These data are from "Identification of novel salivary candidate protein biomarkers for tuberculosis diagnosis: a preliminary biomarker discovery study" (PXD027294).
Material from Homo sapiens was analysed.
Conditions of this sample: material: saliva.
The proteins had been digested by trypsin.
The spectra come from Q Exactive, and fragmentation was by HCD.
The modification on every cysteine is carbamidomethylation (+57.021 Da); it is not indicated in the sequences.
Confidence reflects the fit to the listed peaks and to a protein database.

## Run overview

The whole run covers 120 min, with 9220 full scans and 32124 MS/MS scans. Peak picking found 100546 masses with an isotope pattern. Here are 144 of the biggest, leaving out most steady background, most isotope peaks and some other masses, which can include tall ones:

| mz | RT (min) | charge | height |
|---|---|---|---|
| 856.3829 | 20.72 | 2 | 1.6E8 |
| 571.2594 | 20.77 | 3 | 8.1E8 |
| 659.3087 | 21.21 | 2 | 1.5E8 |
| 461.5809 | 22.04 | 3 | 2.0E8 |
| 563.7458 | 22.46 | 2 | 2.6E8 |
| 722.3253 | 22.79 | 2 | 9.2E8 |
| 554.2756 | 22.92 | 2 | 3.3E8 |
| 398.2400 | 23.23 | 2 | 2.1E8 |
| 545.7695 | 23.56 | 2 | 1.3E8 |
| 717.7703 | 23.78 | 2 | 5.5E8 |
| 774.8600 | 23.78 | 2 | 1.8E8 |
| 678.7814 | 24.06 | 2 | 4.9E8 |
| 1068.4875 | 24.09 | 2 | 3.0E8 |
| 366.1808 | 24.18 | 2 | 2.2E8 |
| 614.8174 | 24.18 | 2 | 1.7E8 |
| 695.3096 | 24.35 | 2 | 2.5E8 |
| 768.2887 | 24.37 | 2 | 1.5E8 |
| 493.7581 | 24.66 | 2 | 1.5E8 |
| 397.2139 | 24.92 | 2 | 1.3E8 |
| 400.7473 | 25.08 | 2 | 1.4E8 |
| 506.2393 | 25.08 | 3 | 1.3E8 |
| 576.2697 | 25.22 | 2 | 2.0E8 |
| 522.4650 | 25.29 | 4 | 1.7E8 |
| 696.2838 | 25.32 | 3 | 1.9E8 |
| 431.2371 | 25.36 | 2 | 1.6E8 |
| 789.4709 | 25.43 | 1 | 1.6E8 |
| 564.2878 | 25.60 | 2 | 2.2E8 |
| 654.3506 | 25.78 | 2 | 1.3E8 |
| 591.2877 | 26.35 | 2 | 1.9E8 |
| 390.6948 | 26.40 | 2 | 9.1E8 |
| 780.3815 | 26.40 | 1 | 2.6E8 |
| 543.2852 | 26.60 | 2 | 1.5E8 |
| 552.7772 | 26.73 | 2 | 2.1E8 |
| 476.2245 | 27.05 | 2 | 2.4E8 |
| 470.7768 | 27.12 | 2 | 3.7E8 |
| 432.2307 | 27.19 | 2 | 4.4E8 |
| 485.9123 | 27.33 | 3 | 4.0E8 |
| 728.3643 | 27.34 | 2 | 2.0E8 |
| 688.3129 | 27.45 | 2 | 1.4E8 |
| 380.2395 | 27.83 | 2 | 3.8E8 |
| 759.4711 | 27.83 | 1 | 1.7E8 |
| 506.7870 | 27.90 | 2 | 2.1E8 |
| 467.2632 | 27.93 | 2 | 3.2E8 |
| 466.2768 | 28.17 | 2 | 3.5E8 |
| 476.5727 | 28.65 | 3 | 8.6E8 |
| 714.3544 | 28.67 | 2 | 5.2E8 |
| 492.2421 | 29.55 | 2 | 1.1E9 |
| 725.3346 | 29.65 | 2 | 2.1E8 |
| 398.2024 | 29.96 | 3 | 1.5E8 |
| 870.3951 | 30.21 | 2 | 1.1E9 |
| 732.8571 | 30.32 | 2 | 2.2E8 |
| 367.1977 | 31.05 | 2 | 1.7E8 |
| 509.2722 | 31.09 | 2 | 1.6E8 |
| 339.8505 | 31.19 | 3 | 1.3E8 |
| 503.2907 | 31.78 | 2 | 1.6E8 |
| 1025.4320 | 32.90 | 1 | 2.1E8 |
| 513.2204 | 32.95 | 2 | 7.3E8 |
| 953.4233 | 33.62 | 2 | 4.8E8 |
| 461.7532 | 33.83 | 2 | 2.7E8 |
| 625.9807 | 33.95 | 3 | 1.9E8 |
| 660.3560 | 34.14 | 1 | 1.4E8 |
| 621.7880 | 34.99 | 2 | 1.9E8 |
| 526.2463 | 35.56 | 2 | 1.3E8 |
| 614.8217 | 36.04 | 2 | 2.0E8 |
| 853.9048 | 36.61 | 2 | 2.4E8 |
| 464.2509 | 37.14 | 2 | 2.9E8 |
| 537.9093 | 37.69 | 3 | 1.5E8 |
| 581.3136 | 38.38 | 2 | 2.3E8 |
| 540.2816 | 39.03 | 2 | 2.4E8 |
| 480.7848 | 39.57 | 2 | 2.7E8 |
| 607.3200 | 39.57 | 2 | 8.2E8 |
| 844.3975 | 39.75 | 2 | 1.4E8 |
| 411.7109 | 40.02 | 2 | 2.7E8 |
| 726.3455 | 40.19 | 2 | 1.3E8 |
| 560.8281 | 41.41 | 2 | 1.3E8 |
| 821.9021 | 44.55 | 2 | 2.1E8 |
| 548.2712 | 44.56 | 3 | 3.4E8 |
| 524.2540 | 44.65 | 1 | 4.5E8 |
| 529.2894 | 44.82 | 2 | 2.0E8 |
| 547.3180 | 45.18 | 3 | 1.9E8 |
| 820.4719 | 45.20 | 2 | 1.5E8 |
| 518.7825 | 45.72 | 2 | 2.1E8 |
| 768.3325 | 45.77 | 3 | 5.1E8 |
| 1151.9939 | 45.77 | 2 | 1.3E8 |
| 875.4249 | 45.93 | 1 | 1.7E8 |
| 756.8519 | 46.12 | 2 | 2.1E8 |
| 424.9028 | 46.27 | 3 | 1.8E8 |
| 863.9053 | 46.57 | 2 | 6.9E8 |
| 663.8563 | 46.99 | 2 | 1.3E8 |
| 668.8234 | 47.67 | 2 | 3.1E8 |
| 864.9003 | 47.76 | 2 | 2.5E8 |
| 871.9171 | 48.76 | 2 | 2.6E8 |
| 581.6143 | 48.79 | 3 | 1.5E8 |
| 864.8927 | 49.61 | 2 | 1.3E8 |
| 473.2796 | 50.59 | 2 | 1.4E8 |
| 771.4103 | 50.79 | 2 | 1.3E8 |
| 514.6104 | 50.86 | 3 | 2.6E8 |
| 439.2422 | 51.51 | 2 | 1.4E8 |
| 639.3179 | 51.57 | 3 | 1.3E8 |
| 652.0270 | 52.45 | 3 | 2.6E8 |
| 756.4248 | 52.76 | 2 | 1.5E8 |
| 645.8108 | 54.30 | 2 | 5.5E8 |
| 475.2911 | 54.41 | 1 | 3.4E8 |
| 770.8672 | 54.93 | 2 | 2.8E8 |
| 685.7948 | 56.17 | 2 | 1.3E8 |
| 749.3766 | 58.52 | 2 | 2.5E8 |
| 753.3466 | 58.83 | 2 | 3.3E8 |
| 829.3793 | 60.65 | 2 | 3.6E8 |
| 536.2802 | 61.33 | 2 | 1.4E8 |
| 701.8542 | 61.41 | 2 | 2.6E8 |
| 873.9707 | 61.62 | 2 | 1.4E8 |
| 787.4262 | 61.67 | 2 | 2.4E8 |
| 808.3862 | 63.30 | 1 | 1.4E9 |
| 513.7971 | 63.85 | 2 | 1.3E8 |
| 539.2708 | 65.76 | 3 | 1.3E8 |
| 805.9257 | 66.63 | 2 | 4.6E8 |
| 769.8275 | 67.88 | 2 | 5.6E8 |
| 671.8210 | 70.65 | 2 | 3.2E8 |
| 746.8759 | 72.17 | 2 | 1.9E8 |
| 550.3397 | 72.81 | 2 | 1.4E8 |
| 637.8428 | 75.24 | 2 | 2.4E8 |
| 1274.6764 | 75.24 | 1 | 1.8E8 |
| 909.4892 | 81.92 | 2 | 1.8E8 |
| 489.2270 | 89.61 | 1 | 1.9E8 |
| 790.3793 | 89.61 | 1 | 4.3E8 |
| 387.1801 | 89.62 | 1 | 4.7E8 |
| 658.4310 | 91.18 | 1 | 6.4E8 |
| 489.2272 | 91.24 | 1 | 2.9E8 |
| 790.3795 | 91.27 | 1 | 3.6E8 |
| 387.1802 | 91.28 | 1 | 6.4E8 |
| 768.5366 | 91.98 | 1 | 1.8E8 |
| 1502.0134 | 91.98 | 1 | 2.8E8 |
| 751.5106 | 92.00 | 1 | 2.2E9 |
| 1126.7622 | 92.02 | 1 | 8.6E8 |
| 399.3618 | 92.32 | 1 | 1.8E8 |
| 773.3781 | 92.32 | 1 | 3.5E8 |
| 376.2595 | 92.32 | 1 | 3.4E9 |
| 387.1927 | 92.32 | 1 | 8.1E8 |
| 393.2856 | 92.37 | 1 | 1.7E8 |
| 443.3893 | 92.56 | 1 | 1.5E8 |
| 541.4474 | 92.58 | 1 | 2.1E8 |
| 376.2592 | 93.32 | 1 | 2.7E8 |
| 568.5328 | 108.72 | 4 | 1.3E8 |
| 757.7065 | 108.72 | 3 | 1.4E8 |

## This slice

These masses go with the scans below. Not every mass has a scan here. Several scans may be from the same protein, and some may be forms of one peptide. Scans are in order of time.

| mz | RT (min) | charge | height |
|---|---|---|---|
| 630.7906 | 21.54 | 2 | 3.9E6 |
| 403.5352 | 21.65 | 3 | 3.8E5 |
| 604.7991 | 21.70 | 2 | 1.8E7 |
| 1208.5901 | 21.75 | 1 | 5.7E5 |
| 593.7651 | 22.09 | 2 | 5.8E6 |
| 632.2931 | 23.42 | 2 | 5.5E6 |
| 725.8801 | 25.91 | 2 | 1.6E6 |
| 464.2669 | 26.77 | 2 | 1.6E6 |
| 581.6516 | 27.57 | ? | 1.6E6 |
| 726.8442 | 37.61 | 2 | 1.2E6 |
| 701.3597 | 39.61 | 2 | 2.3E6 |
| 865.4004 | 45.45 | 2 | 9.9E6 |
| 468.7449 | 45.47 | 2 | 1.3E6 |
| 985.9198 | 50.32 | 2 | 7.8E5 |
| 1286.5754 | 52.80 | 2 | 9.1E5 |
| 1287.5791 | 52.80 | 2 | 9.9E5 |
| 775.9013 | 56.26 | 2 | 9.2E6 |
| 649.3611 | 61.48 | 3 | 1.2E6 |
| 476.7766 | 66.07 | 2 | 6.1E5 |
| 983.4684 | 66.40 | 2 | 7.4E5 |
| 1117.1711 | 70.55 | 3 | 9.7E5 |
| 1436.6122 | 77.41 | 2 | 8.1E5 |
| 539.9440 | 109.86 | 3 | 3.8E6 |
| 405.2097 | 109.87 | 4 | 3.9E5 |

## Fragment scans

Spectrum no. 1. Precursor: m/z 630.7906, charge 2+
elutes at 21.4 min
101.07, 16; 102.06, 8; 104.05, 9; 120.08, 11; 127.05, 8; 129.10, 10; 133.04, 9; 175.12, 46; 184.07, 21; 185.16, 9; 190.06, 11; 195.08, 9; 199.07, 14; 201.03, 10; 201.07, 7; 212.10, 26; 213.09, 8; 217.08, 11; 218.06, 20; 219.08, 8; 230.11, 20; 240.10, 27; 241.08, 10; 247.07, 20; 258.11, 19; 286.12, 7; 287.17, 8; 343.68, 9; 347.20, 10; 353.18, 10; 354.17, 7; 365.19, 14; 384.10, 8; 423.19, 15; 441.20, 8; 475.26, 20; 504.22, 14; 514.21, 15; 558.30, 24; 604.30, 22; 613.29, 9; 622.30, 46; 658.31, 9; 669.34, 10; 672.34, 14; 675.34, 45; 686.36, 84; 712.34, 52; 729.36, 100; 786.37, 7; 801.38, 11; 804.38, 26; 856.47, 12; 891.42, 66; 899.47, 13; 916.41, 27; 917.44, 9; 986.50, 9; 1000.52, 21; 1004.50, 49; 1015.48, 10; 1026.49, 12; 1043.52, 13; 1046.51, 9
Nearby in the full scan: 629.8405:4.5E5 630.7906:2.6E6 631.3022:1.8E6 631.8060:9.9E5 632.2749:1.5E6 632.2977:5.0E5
Fragment ions: [(175.12, "y1"), (729.36, "y6"), (365.19, "y6++"), (899.47, "y8"), (986.50, "y9"), (1043.52, "y10"), (218.06, "b2"), (712.34, "y6-NH3"), (1026.49, "y10-NH3"), (514.21, "b6-H2O"), (190.06, "a2"), (133.04, "C(cam) immonium")]
Proposed peptide: GCGSGLPGK(carb)NDR
Reliability: 0.40

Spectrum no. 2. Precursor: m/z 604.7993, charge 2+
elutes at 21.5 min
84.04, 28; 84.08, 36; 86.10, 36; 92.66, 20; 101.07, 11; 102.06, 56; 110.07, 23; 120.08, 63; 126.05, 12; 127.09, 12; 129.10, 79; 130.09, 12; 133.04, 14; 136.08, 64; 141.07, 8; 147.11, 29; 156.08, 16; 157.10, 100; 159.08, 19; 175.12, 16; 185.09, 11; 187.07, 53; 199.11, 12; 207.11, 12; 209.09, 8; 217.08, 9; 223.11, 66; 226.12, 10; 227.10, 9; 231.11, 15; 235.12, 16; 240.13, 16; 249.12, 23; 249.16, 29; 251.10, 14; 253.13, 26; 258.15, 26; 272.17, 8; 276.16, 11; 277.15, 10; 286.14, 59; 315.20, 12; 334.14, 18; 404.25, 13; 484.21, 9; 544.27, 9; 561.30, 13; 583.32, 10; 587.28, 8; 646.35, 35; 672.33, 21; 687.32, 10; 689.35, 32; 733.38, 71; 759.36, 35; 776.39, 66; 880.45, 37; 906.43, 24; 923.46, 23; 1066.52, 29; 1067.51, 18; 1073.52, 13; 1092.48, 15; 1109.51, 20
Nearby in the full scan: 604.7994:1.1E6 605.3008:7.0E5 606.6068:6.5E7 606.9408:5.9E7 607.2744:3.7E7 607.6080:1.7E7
Fragment ions: [(147.11, "y1"), (276.16, "y2"), (561.30, "y4"), (689.35, "y6"), (776.39, "y7"), (923.46, "y8"), (1109.51, "y10"), (157.10, "b2"), (286.14, "b3"), (130.09, "y1-NH3"), (544.27, "y4-NH3"), (672.33, "y6-NH3"), (759.36, "y7-NH3"), (906.43, "y8-NH3"), (129.10, "a2"), (258.15, "a3"), (334.14, "int(GEF)"), (84.04, "E-H2O immonium"), (84.08, "K-NH3 immonium"), (102.06, "E immonium"), (120.08, "F immonium")]
Proposed peptide: VGEFSGANK(carb)EK
Reliability: 0.85

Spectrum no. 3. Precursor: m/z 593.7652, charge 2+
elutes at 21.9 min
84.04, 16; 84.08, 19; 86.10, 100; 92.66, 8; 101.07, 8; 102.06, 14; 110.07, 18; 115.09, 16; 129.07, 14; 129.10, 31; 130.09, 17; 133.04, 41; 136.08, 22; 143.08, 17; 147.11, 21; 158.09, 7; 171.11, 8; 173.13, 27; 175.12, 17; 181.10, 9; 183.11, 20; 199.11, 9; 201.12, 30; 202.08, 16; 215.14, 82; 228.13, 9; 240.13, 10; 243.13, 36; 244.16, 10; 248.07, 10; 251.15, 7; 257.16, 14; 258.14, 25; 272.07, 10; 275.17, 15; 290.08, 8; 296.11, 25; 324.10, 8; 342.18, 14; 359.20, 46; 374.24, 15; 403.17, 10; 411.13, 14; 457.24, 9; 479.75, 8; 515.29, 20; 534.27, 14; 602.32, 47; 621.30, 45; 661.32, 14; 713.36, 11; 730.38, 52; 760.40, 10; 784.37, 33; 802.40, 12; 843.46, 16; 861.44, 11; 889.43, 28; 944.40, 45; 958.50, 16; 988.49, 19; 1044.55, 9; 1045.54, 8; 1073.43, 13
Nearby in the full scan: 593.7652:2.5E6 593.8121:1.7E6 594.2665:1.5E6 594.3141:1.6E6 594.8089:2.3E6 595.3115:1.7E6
Fragment ions: [(147.11, "y1"), (275.17, "y2"), (374.24, "y3"), (534.27, "y4"), (621.30, "y5"), (784.37, "y6"), (944.40, "y7"), (1073.43, "y8"), (243.13, "b2"), (403.17, "b3"), (129.10, "y1-H2O"), (130.09, "y1-NH3"), (257.16, "y2-H2O"), (258.14, "y2-NH3"), (215.14, "a2"), (411.13, "int(CYS)"), (84.04, "E-H2O immonium"), (84.08, "K-NH3 immonium"), (86.10, "L/I immonium"), (101.07, "Q immonium"), (102.06, "E immonium"), (133.04, "C(cam) immonium"), (136.08, "Y immonium")]
Proposed peptide: LECYSCVQK
Reliability: 0.99

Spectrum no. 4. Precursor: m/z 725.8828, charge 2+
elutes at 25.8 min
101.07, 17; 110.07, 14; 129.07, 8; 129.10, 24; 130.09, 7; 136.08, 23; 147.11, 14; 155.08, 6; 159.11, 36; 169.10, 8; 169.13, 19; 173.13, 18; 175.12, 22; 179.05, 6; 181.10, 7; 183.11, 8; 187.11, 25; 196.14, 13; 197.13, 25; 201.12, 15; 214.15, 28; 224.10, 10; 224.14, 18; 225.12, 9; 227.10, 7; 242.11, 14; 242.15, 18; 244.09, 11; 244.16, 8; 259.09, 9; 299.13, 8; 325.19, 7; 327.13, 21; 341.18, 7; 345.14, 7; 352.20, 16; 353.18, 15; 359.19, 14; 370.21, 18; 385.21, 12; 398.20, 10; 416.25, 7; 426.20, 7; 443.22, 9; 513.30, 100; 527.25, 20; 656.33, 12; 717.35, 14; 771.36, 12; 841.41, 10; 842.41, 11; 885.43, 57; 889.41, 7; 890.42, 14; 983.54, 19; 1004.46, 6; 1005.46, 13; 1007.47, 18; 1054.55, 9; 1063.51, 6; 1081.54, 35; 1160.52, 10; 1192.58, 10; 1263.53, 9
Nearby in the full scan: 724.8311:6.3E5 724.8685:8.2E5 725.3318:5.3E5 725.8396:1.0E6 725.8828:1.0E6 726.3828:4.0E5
Fragment ions: [(147.11, "y1"), (359.19, "y3"), (717.35, "y6"), (885.43, "y8"), (443.22, "y8++"), (1081.54, "y10"), (242.15, "b2"), (370.21, "b3"), (129.10, "y1-H2O"), (130.09, "y1-NH3"), (341.18, "y3-H2O"), (771.36, "y7-NH3"), (1192.58, "y11-NH3"), (224.14, "b2-H2O"), (225.12, "b2-NH3"), (352.20, "b3-H2O"), (353.18, "b3-NH3"), (101.07, "a1"), (214.15, "a2"), (325.19, "int(QPV)"), (398.20, "int(PATQ)"), (527.25, "int(PATQE)")]
Proposed peptide: QLQPVPATQEPDK
Reliability: 0.99
Probably mixed in: GDATVSYEDPPTAK/2 at m/z 725.84, with b3 244.09, b4 345.14, y4 416.25, y5 513.30, y9 1007.47

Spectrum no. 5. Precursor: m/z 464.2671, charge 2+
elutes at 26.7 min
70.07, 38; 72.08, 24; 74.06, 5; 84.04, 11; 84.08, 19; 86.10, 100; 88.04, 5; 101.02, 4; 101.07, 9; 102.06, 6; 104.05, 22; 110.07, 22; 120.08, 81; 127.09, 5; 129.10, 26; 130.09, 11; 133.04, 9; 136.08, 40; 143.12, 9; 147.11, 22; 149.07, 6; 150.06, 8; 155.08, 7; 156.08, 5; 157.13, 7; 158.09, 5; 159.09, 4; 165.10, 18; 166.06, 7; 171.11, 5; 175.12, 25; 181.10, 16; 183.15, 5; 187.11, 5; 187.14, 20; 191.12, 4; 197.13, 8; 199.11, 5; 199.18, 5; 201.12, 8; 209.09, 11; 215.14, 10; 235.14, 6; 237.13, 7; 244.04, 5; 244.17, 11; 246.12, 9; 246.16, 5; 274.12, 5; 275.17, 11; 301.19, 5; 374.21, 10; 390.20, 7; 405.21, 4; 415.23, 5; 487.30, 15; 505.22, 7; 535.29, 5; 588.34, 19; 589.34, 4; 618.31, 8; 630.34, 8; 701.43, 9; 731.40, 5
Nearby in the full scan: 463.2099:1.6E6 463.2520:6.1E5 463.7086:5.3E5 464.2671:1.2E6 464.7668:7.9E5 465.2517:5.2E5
Fragment ions: [(175.12, "y1"), (246.16, "y2"), (374.21, "y3"), (487.30, "y4"), (588.34, "y5"), (701.43, "y6"), (158.09, "y1-NH3"), (209.09, "b2-H2O"), (102.06, "a1"), (199.11, "a2"), (70.07, "P immonium"), (74.06, "T immonium"), (84.04, "E-H2O immonium"), (86.10, "L/I immonium"), (101.07, "Q immonium")]
Proposed peptide: EPLTLQAR
Reliability: 0.99

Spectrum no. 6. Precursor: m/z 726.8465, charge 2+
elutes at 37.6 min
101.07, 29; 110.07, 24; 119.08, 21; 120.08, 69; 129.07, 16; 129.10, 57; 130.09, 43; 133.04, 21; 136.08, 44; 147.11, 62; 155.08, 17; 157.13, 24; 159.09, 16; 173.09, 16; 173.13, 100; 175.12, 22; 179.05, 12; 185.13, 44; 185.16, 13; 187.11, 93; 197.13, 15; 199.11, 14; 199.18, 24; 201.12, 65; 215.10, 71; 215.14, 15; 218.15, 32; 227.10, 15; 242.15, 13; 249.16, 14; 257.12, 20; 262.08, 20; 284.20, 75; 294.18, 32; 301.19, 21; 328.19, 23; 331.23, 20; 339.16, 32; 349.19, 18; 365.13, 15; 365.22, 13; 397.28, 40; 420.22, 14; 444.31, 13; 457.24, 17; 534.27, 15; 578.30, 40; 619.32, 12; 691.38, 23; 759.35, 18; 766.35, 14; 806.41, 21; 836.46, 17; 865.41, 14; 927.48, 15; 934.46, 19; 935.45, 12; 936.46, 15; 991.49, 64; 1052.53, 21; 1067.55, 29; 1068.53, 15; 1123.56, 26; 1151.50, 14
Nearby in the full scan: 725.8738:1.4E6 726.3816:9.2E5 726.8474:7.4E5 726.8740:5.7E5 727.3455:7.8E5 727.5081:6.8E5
Fragment ions: [(147.11, "y1"), (218.15, "y2"), (349.19, "y3"), (420.22, "y4"), (578.30, "y6"), (691.38, "y7"), (806.41, "y8"), (934.46, "y10"), (991.49, "y11"), (201.12, "b2"), (129.10, "y1-H2O"), (130.09, "y1-NH3"), (173.13, "a2"), (133.04, "C(cam) immonium")]
Proposed peptide: SLTCGGADIGTAMAK
Reliability: 0.99

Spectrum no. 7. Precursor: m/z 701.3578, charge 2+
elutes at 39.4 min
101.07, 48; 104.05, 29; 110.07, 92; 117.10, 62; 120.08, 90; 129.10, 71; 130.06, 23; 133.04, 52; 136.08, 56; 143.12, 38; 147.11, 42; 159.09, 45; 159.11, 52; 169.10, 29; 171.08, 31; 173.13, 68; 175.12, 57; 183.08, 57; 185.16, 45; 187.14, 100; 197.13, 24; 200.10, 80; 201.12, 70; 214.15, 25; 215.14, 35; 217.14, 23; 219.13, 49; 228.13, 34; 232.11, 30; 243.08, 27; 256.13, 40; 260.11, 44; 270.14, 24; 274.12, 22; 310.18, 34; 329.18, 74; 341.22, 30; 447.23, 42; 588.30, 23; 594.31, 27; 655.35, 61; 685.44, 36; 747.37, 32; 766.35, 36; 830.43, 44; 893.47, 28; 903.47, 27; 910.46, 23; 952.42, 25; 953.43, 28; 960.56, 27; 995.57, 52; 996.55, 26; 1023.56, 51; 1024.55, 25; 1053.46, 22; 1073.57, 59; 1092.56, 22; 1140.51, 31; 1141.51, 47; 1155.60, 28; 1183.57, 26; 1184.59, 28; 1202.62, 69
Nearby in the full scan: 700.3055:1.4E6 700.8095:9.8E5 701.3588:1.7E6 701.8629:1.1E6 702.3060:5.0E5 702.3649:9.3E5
Fragment ions: [(219.13, "y2"), (747.37, "y7"), (903.47, "y8"), (1073.57, "y10"), (1202.62, "y11"), (200.10, "b2"), (655.35, "b6"), (1023.56, "b10"), (201.12, "y2-H2O"), (183.08, "b2-NH3"), (256.13, "int(PGT)"), (101.07, "Q immonium"), (133.04, "C(cam) immonium")]
Proposed peptide: AQEGLRPGTLCTV
Reliability: 0.99

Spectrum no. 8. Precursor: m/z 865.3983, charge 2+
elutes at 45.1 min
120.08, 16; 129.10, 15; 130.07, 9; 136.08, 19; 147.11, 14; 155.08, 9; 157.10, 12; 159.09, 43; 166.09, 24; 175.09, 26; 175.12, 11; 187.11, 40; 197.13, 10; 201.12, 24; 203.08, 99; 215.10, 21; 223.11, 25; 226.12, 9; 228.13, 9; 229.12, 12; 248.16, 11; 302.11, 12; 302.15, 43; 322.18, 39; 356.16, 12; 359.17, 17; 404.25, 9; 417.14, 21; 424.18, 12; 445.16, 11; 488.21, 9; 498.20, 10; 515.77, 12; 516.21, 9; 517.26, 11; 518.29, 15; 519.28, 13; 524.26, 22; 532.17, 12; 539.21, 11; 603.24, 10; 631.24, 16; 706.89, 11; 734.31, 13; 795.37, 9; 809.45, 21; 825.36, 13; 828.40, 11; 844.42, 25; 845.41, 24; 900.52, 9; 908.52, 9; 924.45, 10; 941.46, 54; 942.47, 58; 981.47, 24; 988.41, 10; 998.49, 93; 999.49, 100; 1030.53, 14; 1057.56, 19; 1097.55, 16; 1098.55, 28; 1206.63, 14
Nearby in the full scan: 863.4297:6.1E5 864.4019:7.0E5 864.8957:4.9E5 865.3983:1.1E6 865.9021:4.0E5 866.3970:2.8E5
Fragment ions: [(147.11, "y1"), (825.36, "y7"), (988.41, "y8"), (129.10, "y1-H2O"), (136.08, "Y immonium")]
Proposed peptide: ASLNGADIYSGCCTLK
Reliability: 0.55

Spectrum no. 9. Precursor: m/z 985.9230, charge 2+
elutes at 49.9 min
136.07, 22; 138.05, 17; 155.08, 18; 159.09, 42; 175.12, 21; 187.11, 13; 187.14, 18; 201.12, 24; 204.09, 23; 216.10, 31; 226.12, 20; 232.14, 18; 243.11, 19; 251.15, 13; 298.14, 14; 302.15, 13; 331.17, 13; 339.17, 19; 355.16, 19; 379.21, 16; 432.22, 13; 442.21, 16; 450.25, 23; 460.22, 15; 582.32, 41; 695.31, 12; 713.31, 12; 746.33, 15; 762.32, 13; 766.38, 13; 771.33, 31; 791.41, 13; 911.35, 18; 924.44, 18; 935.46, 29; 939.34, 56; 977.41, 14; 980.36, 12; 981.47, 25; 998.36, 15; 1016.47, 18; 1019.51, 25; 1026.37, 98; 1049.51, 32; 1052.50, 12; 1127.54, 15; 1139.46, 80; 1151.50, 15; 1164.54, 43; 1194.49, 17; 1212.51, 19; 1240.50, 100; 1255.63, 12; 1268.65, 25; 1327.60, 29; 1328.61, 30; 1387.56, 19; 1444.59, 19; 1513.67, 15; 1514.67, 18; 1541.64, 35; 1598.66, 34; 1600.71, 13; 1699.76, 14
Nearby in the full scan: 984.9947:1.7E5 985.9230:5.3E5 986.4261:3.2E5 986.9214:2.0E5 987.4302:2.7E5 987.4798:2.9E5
Fragment ions: [(175.12, "y1"), (939.34, "y8"), (1026.37, "y9"), (1139.46, "y10"), (1240.50, "y11"), (1387.56, "y12"), (1444.59, "y13"), (1541.64, "y14"), (771.33, "y14++"), (1598.66, "y15"), (762.32, "y14-H2O++"), (355.16, "b4-H2O"), (713.31, "b8-H2O"), (977.41, "precursor-NH3++"), (302.15, "int(PGF)")]
Proposed peptide: DGVTGPGFTLSGSCCQGS(fo)R
Reliability: 0.45
Runners-up: DGVTGPGFTLSGS(fo)CCQGSR (0.35)

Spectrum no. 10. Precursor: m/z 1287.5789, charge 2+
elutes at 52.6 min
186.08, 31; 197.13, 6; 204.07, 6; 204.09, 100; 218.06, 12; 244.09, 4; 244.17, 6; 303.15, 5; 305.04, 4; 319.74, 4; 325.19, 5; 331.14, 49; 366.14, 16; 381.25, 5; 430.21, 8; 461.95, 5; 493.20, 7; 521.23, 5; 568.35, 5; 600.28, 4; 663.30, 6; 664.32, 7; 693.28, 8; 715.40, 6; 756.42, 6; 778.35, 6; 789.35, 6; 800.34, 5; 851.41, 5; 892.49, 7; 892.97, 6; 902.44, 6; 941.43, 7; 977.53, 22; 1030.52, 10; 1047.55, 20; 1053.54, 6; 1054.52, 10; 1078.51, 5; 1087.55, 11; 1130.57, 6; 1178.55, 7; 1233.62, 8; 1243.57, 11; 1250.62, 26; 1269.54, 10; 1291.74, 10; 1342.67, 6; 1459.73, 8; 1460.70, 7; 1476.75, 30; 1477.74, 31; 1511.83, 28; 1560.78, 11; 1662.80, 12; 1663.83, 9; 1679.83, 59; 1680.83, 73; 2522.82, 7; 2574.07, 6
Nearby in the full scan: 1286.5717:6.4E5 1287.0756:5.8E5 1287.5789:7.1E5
Fragment ions: [(1047.55, "y9"), (218.06, "b2"), (331.14, "b3"), (430.21, "b4"), (1053.54, "b10"), (521.23, "y4-NH3"), (1030.52, "y9-NH3"), (303.15, "a3"), (186.08, "ox HexNAc-H2O"), (204.09, "ox HexNAc"), (366.14, "ox HexHexNAc"), (1476.75, "Y0"), (1679.83, "Y1"), (197.13, "int(VP)"), (381.25, "int(PVLA)"), (1680.83, "Y1 iso1")]
Proposed peptide: CGLVPVLAENYN(HexNAc3Hex3)K picked at isotope +2
Reliability: 0.90

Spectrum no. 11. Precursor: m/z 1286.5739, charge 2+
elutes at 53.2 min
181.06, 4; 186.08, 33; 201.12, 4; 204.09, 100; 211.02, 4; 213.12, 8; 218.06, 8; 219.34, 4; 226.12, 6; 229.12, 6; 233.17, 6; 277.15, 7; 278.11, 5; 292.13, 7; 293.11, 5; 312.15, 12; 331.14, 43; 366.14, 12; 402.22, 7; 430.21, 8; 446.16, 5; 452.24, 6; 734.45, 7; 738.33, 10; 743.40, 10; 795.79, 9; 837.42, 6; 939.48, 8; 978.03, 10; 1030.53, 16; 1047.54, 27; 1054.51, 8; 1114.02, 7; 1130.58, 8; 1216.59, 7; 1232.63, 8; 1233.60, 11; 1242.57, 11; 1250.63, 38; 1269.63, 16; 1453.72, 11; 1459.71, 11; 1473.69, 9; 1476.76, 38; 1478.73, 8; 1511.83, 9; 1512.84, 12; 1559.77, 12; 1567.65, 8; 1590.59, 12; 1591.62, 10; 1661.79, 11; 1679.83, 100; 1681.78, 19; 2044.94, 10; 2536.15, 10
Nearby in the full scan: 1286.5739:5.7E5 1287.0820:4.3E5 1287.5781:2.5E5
Fragment ions: [(738.33, "y6"), (1047.54, "y9"), (218.06, "b2"), (331.14, "b3"), (430.21, "b4"), (939.48, "b9"), (1216.59, "b11"), (402.22, "a4"), (186.08, "ox HexNAc-H2O"), (204.09, "ox HexNAc"), (366.14, "ox HexHexNAc"), (1679.83, "Y1"), (2044.94, "Y3"), (278.11, "int(NY)")]
Proposed peptide: CGLVPVLAENYN(HexNAc3Hex3)K
Reliability: 0.90

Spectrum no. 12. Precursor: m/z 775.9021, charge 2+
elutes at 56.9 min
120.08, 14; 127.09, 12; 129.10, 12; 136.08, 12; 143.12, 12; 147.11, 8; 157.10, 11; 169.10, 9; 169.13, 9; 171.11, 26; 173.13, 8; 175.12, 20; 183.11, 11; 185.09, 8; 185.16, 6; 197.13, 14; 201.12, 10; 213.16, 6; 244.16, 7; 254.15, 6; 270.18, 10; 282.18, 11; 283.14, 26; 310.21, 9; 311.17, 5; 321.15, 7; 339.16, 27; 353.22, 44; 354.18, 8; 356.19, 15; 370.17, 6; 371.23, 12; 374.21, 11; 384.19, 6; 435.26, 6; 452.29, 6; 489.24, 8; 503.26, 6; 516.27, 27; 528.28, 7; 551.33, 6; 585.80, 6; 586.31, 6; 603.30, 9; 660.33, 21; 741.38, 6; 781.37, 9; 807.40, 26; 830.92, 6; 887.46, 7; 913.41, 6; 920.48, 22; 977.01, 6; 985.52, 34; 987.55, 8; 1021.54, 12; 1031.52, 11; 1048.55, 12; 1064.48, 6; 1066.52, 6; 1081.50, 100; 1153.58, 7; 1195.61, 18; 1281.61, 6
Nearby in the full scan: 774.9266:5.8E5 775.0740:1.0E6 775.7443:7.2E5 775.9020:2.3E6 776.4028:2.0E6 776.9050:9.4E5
Fragment ions: [(147.11, "y1"), (516.27, "y5"), (603.30, "y6"), (660.33, "y7"), (807.40, "y8"), (920.48, "y9"), (1048.55, "y10"), (1195.61, "y11"), (185.09, "b2"), (356.19, "b3"), (503.26, "b4"), (129.10, "y1-H2O"), (1031.52, "y10-NH3"), (339.16, "b3-NH3"), (157.10, "a2"), (370.17, "int(PSGQ)"), (120.08, "F immonium")]
Proposed peptide: SPK(carb)FQLFGSPSGQK
Reliability: 0.90

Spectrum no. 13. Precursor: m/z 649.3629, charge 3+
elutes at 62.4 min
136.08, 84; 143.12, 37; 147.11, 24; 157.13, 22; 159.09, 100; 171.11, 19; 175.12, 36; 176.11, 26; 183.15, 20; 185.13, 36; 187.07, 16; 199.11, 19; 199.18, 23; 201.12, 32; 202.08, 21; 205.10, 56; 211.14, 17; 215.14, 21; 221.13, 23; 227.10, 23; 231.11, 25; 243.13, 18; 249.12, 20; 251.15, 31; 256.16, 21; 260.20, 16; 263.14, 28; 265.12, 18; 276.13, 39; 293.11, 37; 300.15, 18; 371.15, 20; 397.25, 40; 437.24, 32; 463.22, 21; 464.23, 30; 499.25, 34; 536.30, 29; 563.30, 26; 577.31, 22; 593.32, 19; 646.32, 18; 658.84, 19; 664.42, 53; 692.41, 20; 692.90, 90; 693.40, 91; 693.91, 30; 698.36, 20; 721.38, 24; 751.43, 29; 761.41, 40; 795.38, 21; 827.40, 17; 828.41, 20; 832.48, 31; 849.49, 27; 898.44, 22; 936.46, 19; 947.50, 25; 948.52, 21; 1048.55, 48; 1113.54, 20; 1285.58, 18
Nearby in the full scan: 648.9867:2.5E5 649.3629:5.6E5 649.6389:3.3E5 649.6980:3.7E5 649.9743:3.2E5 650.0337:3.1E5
Fragment ions: [(147.11, "y1"), (260.20, "y2"), (397.25, "y3"), (664.42, "y6"), (849.49, "y8"), (692.90, "y13++"), (171.11, "b2"), (463.22, "b4"), (143.12, "a2"), (437.24, "int(PPEL)"), (536.30, "int(PPELV)"), (136.08, "Y immonium"), (693.40, "y13++ iso1")]
Proposed peptide: AVYEVPPELVGQPAVHLK
Reliability: 0.90

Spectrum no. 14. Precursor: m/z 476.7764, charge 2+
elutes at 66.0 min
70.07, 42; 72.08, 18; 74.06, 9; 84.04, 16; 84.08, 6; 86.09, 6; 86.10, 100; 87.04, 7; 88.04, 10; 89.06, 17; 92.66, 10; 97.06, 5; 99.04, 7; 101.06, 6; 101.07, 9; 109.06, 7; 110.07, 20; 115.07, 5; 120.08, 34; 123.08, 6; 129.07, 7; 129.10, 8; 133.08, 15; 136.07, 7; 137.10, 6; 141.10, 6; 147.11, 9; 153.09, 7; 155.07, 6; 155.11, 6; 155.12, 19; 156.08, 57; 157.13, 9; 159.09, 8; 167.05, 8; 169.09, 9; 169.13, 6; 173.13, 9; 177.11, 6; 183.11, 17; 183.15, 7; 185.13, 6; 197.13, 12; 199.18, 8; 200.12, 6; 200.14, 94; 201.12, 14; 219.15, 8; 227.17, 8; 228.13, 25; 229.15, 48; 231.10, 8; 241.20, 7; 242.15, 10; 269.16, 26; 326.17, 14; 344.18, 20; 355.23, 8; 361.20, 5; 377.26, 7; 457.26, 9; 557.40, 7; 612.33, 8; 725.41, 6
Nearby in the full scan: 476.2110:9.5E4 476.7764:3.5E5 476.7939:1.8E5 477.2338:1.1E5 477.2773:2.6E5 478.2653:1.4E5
Fragment ions: [(156.08, "y1"), (269.16, "y2"), (612.33, "y5"), (725.41, "y6"), (228.13, "b2"), (200.14, "a2"), (326.17, "int(ITE-H2O)"), (344.18, "int(ITE)"), (457.26, "int(IITE)"), (74.06, "T immonium"), (84.04, "E-H2O immonium"), (86.10, "L/I immonium"), (110.07, "H immonium")]
Proposed peptide: NIITEIIH
Reliability: 0.90

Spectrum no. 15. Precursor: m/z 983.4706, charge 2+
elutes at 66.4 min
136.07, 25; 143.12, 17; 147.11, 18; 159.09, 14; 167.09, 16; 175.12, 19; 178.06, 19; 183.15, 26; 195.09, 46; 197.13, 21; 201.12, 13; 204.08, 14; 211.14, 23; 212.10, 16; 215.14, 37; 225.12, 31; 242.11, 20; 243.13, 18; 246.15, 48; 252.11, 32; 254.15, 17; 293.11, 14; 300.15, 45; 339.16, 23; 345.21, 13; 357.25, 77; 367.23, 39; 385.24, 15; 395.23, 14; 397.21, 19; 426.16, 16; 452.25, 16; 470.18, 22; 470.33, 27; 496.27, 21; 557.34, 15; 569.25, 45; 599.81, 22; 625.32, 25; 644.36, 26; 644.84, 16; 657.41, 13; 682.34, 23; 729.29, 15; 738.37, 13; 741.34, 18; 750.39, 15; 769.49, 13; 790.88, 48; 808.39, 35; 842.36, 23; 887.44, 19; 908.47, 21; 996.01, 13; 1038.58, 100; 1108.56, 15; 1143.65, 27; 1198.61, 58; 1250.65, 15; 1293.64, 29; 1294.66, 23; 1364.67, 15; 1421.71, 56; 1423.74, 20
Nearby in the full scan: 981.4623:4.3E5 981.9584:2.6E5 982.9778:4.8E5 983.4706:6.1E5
Fragment ions: no assignments
Proposed peptide: none found

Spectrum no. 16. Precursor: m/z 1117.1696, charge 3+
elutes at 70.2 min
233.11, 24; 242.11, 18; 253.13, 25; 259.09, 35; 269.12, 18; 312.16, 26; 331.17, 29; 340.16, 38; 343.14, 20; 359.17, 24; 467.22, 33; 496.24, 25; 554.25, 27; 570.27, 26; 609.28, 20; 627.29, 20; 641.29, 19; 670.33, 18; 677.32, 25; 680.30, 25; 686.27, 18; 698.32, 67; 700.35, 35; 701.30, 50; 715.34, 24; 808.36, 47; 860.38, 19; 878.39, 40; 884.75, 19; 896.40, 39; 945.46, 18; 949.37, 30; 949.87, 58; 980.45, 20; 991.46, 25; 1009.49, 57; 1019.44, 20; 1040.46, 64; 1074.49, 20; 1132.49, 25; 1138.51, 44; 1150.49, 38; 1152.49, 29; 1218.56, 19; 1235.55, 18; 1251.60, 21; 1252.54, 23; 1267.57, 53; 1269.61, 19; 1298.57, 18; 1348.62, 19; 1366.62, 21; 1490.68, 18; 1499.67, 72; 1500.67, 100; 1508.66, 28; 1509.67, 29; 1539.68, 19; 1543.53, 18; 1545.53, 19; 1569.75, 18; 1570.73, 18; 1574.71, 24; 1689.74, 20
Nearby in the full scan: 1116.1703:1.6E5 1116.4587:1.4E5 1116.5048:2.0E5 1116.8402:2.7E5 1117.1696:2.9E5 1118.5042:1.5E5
Fragment ions: no assignments
Proposed peptide: none found

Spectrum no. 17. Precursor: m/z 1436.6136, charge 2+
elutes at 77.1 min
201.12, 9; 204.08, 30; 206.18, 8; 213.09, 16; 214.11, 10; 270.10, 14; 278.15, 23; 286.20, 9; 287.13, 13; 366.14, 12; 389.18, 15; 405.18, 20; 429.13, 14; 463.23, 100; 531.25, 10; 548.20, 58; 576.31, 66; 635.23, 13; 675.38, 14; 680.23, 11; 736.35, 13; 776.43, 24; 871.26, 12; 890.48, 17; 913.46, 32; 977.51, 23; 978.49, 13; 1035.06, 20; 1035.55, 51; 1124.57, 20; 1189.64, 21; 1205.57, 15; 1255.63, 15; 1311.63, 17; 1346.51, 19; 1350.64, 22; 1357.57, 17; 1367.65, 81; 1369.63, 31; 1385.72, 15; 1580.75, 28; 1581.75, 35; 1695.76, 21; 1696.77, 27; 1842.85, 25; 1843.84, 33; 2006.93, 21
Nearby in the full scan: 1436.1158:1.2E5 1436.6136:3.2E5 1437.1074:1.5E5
Fragment ions: [(278.15, "y2"), (463.23, "y4"), (576.31, "y5"), (675.38, "y6"), (776.43, "y7"), (890.48, "y8"), (977.51, "y9"), (1124.57, "y10"), (1367.65, "y13"), (1581.75, "y15"), (1696.77, "y16"), (1843.84, "y17"), (2006.93, "y18"), (1357.57, "y24++"), (389.18, "y3-NH3"), (1350.64, "y13-NH3"), (201.12, "int(TV)"), (213.09, "int(PD)"), (270.10, "int(PDG)"), (548.20, "int(PDGYD)")]
Proposed peptide: ASPDGYDCYFDN(deam)VGGEFSNTVIGQMK
Reliability: 0.90

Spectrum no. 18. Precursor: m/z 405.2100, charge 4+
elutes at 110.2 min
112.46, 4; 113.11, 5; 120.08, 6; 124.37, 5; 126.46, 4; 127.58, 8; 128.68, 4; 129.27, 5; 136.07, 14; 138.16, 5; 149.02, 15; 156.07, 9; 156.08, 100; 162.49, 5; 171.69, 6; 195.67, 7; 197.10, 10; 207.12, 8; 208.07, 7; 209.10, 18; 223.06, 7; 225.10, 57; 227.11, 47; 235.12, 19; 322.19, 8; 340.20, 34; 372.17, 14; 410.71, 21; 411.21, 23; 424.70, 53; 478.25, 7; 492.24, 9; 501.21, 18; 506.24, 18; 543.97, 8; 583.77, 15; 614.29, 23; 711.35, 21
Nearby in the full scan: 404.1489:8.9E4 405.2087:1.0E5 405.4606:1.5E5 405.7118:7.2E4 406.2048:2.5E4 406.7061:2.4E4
Fragment ions: [(156.08, "y1"), (227.11, "y2"), (340.20, "y3"), (225.10, "b2"), (372.17, "b3"), (501.21, "b4"), (614.29, "b5"), (711.35, "b6"), (424.70, "b7++"), (506.24, "b8++"), (209.10, "y2-H2O"), (197.10, "a2"), (207.12, "int(PH-CO)"), (235.12, "int(PH)"), (120.08, "F immonium"), (136.07, "Y immonium")]
Proposed peptide: SHFELPHYPGLLAH
Reliability: 0.99

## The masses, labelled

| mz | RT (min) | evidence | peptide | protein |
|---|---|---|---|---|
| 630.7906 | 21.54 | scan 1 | GCGSGLPGK(carb)NDR (only a guess) | LYPD3, if the peptide is right |
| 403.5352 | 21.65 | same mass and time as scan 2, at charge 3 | VGEFSGANK(carb)EK | TXN |
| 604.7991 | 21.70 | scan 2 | VGEFSGANK(carb)EK | TXN |
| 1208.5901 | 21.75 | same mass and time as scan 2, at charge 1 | VGEFSGANK(carb)EK | TXN |
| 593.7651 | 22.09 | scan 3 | LECYSCVQK | LYPD3 |
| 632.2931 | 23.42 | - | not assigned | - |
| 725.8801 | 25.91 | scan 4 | QLQPVPATQEPDK | DNER |
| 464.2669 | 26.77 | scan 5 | EPLTLQAR | ULBP2 (or a close relative) |
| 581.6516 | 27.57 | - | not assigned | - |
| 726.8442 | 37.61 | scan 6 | SLTCGGADIGTAMAK | ALDH7A1 |
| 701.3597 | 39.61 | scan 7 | AQEGLRPGTLCTV | CTSG |
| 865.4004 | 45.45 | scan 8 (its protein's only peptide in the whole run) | ASLNGADIYSGCCTLK (uncertain) | HNRNPL, if the peptide is right (rests on one peptide) |
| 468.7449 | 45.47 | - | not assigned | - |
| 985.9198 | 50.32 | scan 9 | DGVTGPGFTLSGSCCQGS(fo)R (site uncertain) | LYPD3 |
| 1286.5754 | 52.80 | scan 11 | CGLVPVLAENYN(HexNAc3Hex3)K | TF |
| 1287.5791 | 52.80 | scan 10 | CGLVPVLAENYN(HexNAc3Hex3)K picked at isotope +2 | TF |
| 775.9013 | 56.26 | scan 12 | SPK(carb)FQLFGSPSGQK | LTF |
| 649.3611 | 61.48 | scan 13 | AVYEVPPELVGQPAVHLK | CAPN1 |
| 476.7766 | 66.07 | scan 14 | NIITEIIH | BPIFB1 |
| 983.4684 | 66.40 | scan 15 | not assigned | - |
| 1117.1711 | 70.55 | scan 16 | not assigned | - |
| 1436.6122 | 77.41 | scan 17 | ASPDGYDCYFDN(deam)VGGEFSNTVIGQMK | PTGR1 |
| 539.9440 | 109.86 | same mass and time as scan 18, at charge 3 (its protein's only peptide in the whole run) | SHFELPHYPGLLAH | MUC7 (rests on one peptide) |
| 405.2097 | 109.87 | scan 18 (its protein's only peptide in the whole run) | SHFELPHYPGLLAH | MUC7 (rests on one peptide) |

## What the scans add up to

- Scans 3 and 9: 2 peptides of Ly6/PLAUR domain-containing protein 3 (LYPD3, O95274). These scans cover residues 31-39 and 202-220 of its 346 residues. Scan 1 may belong here too.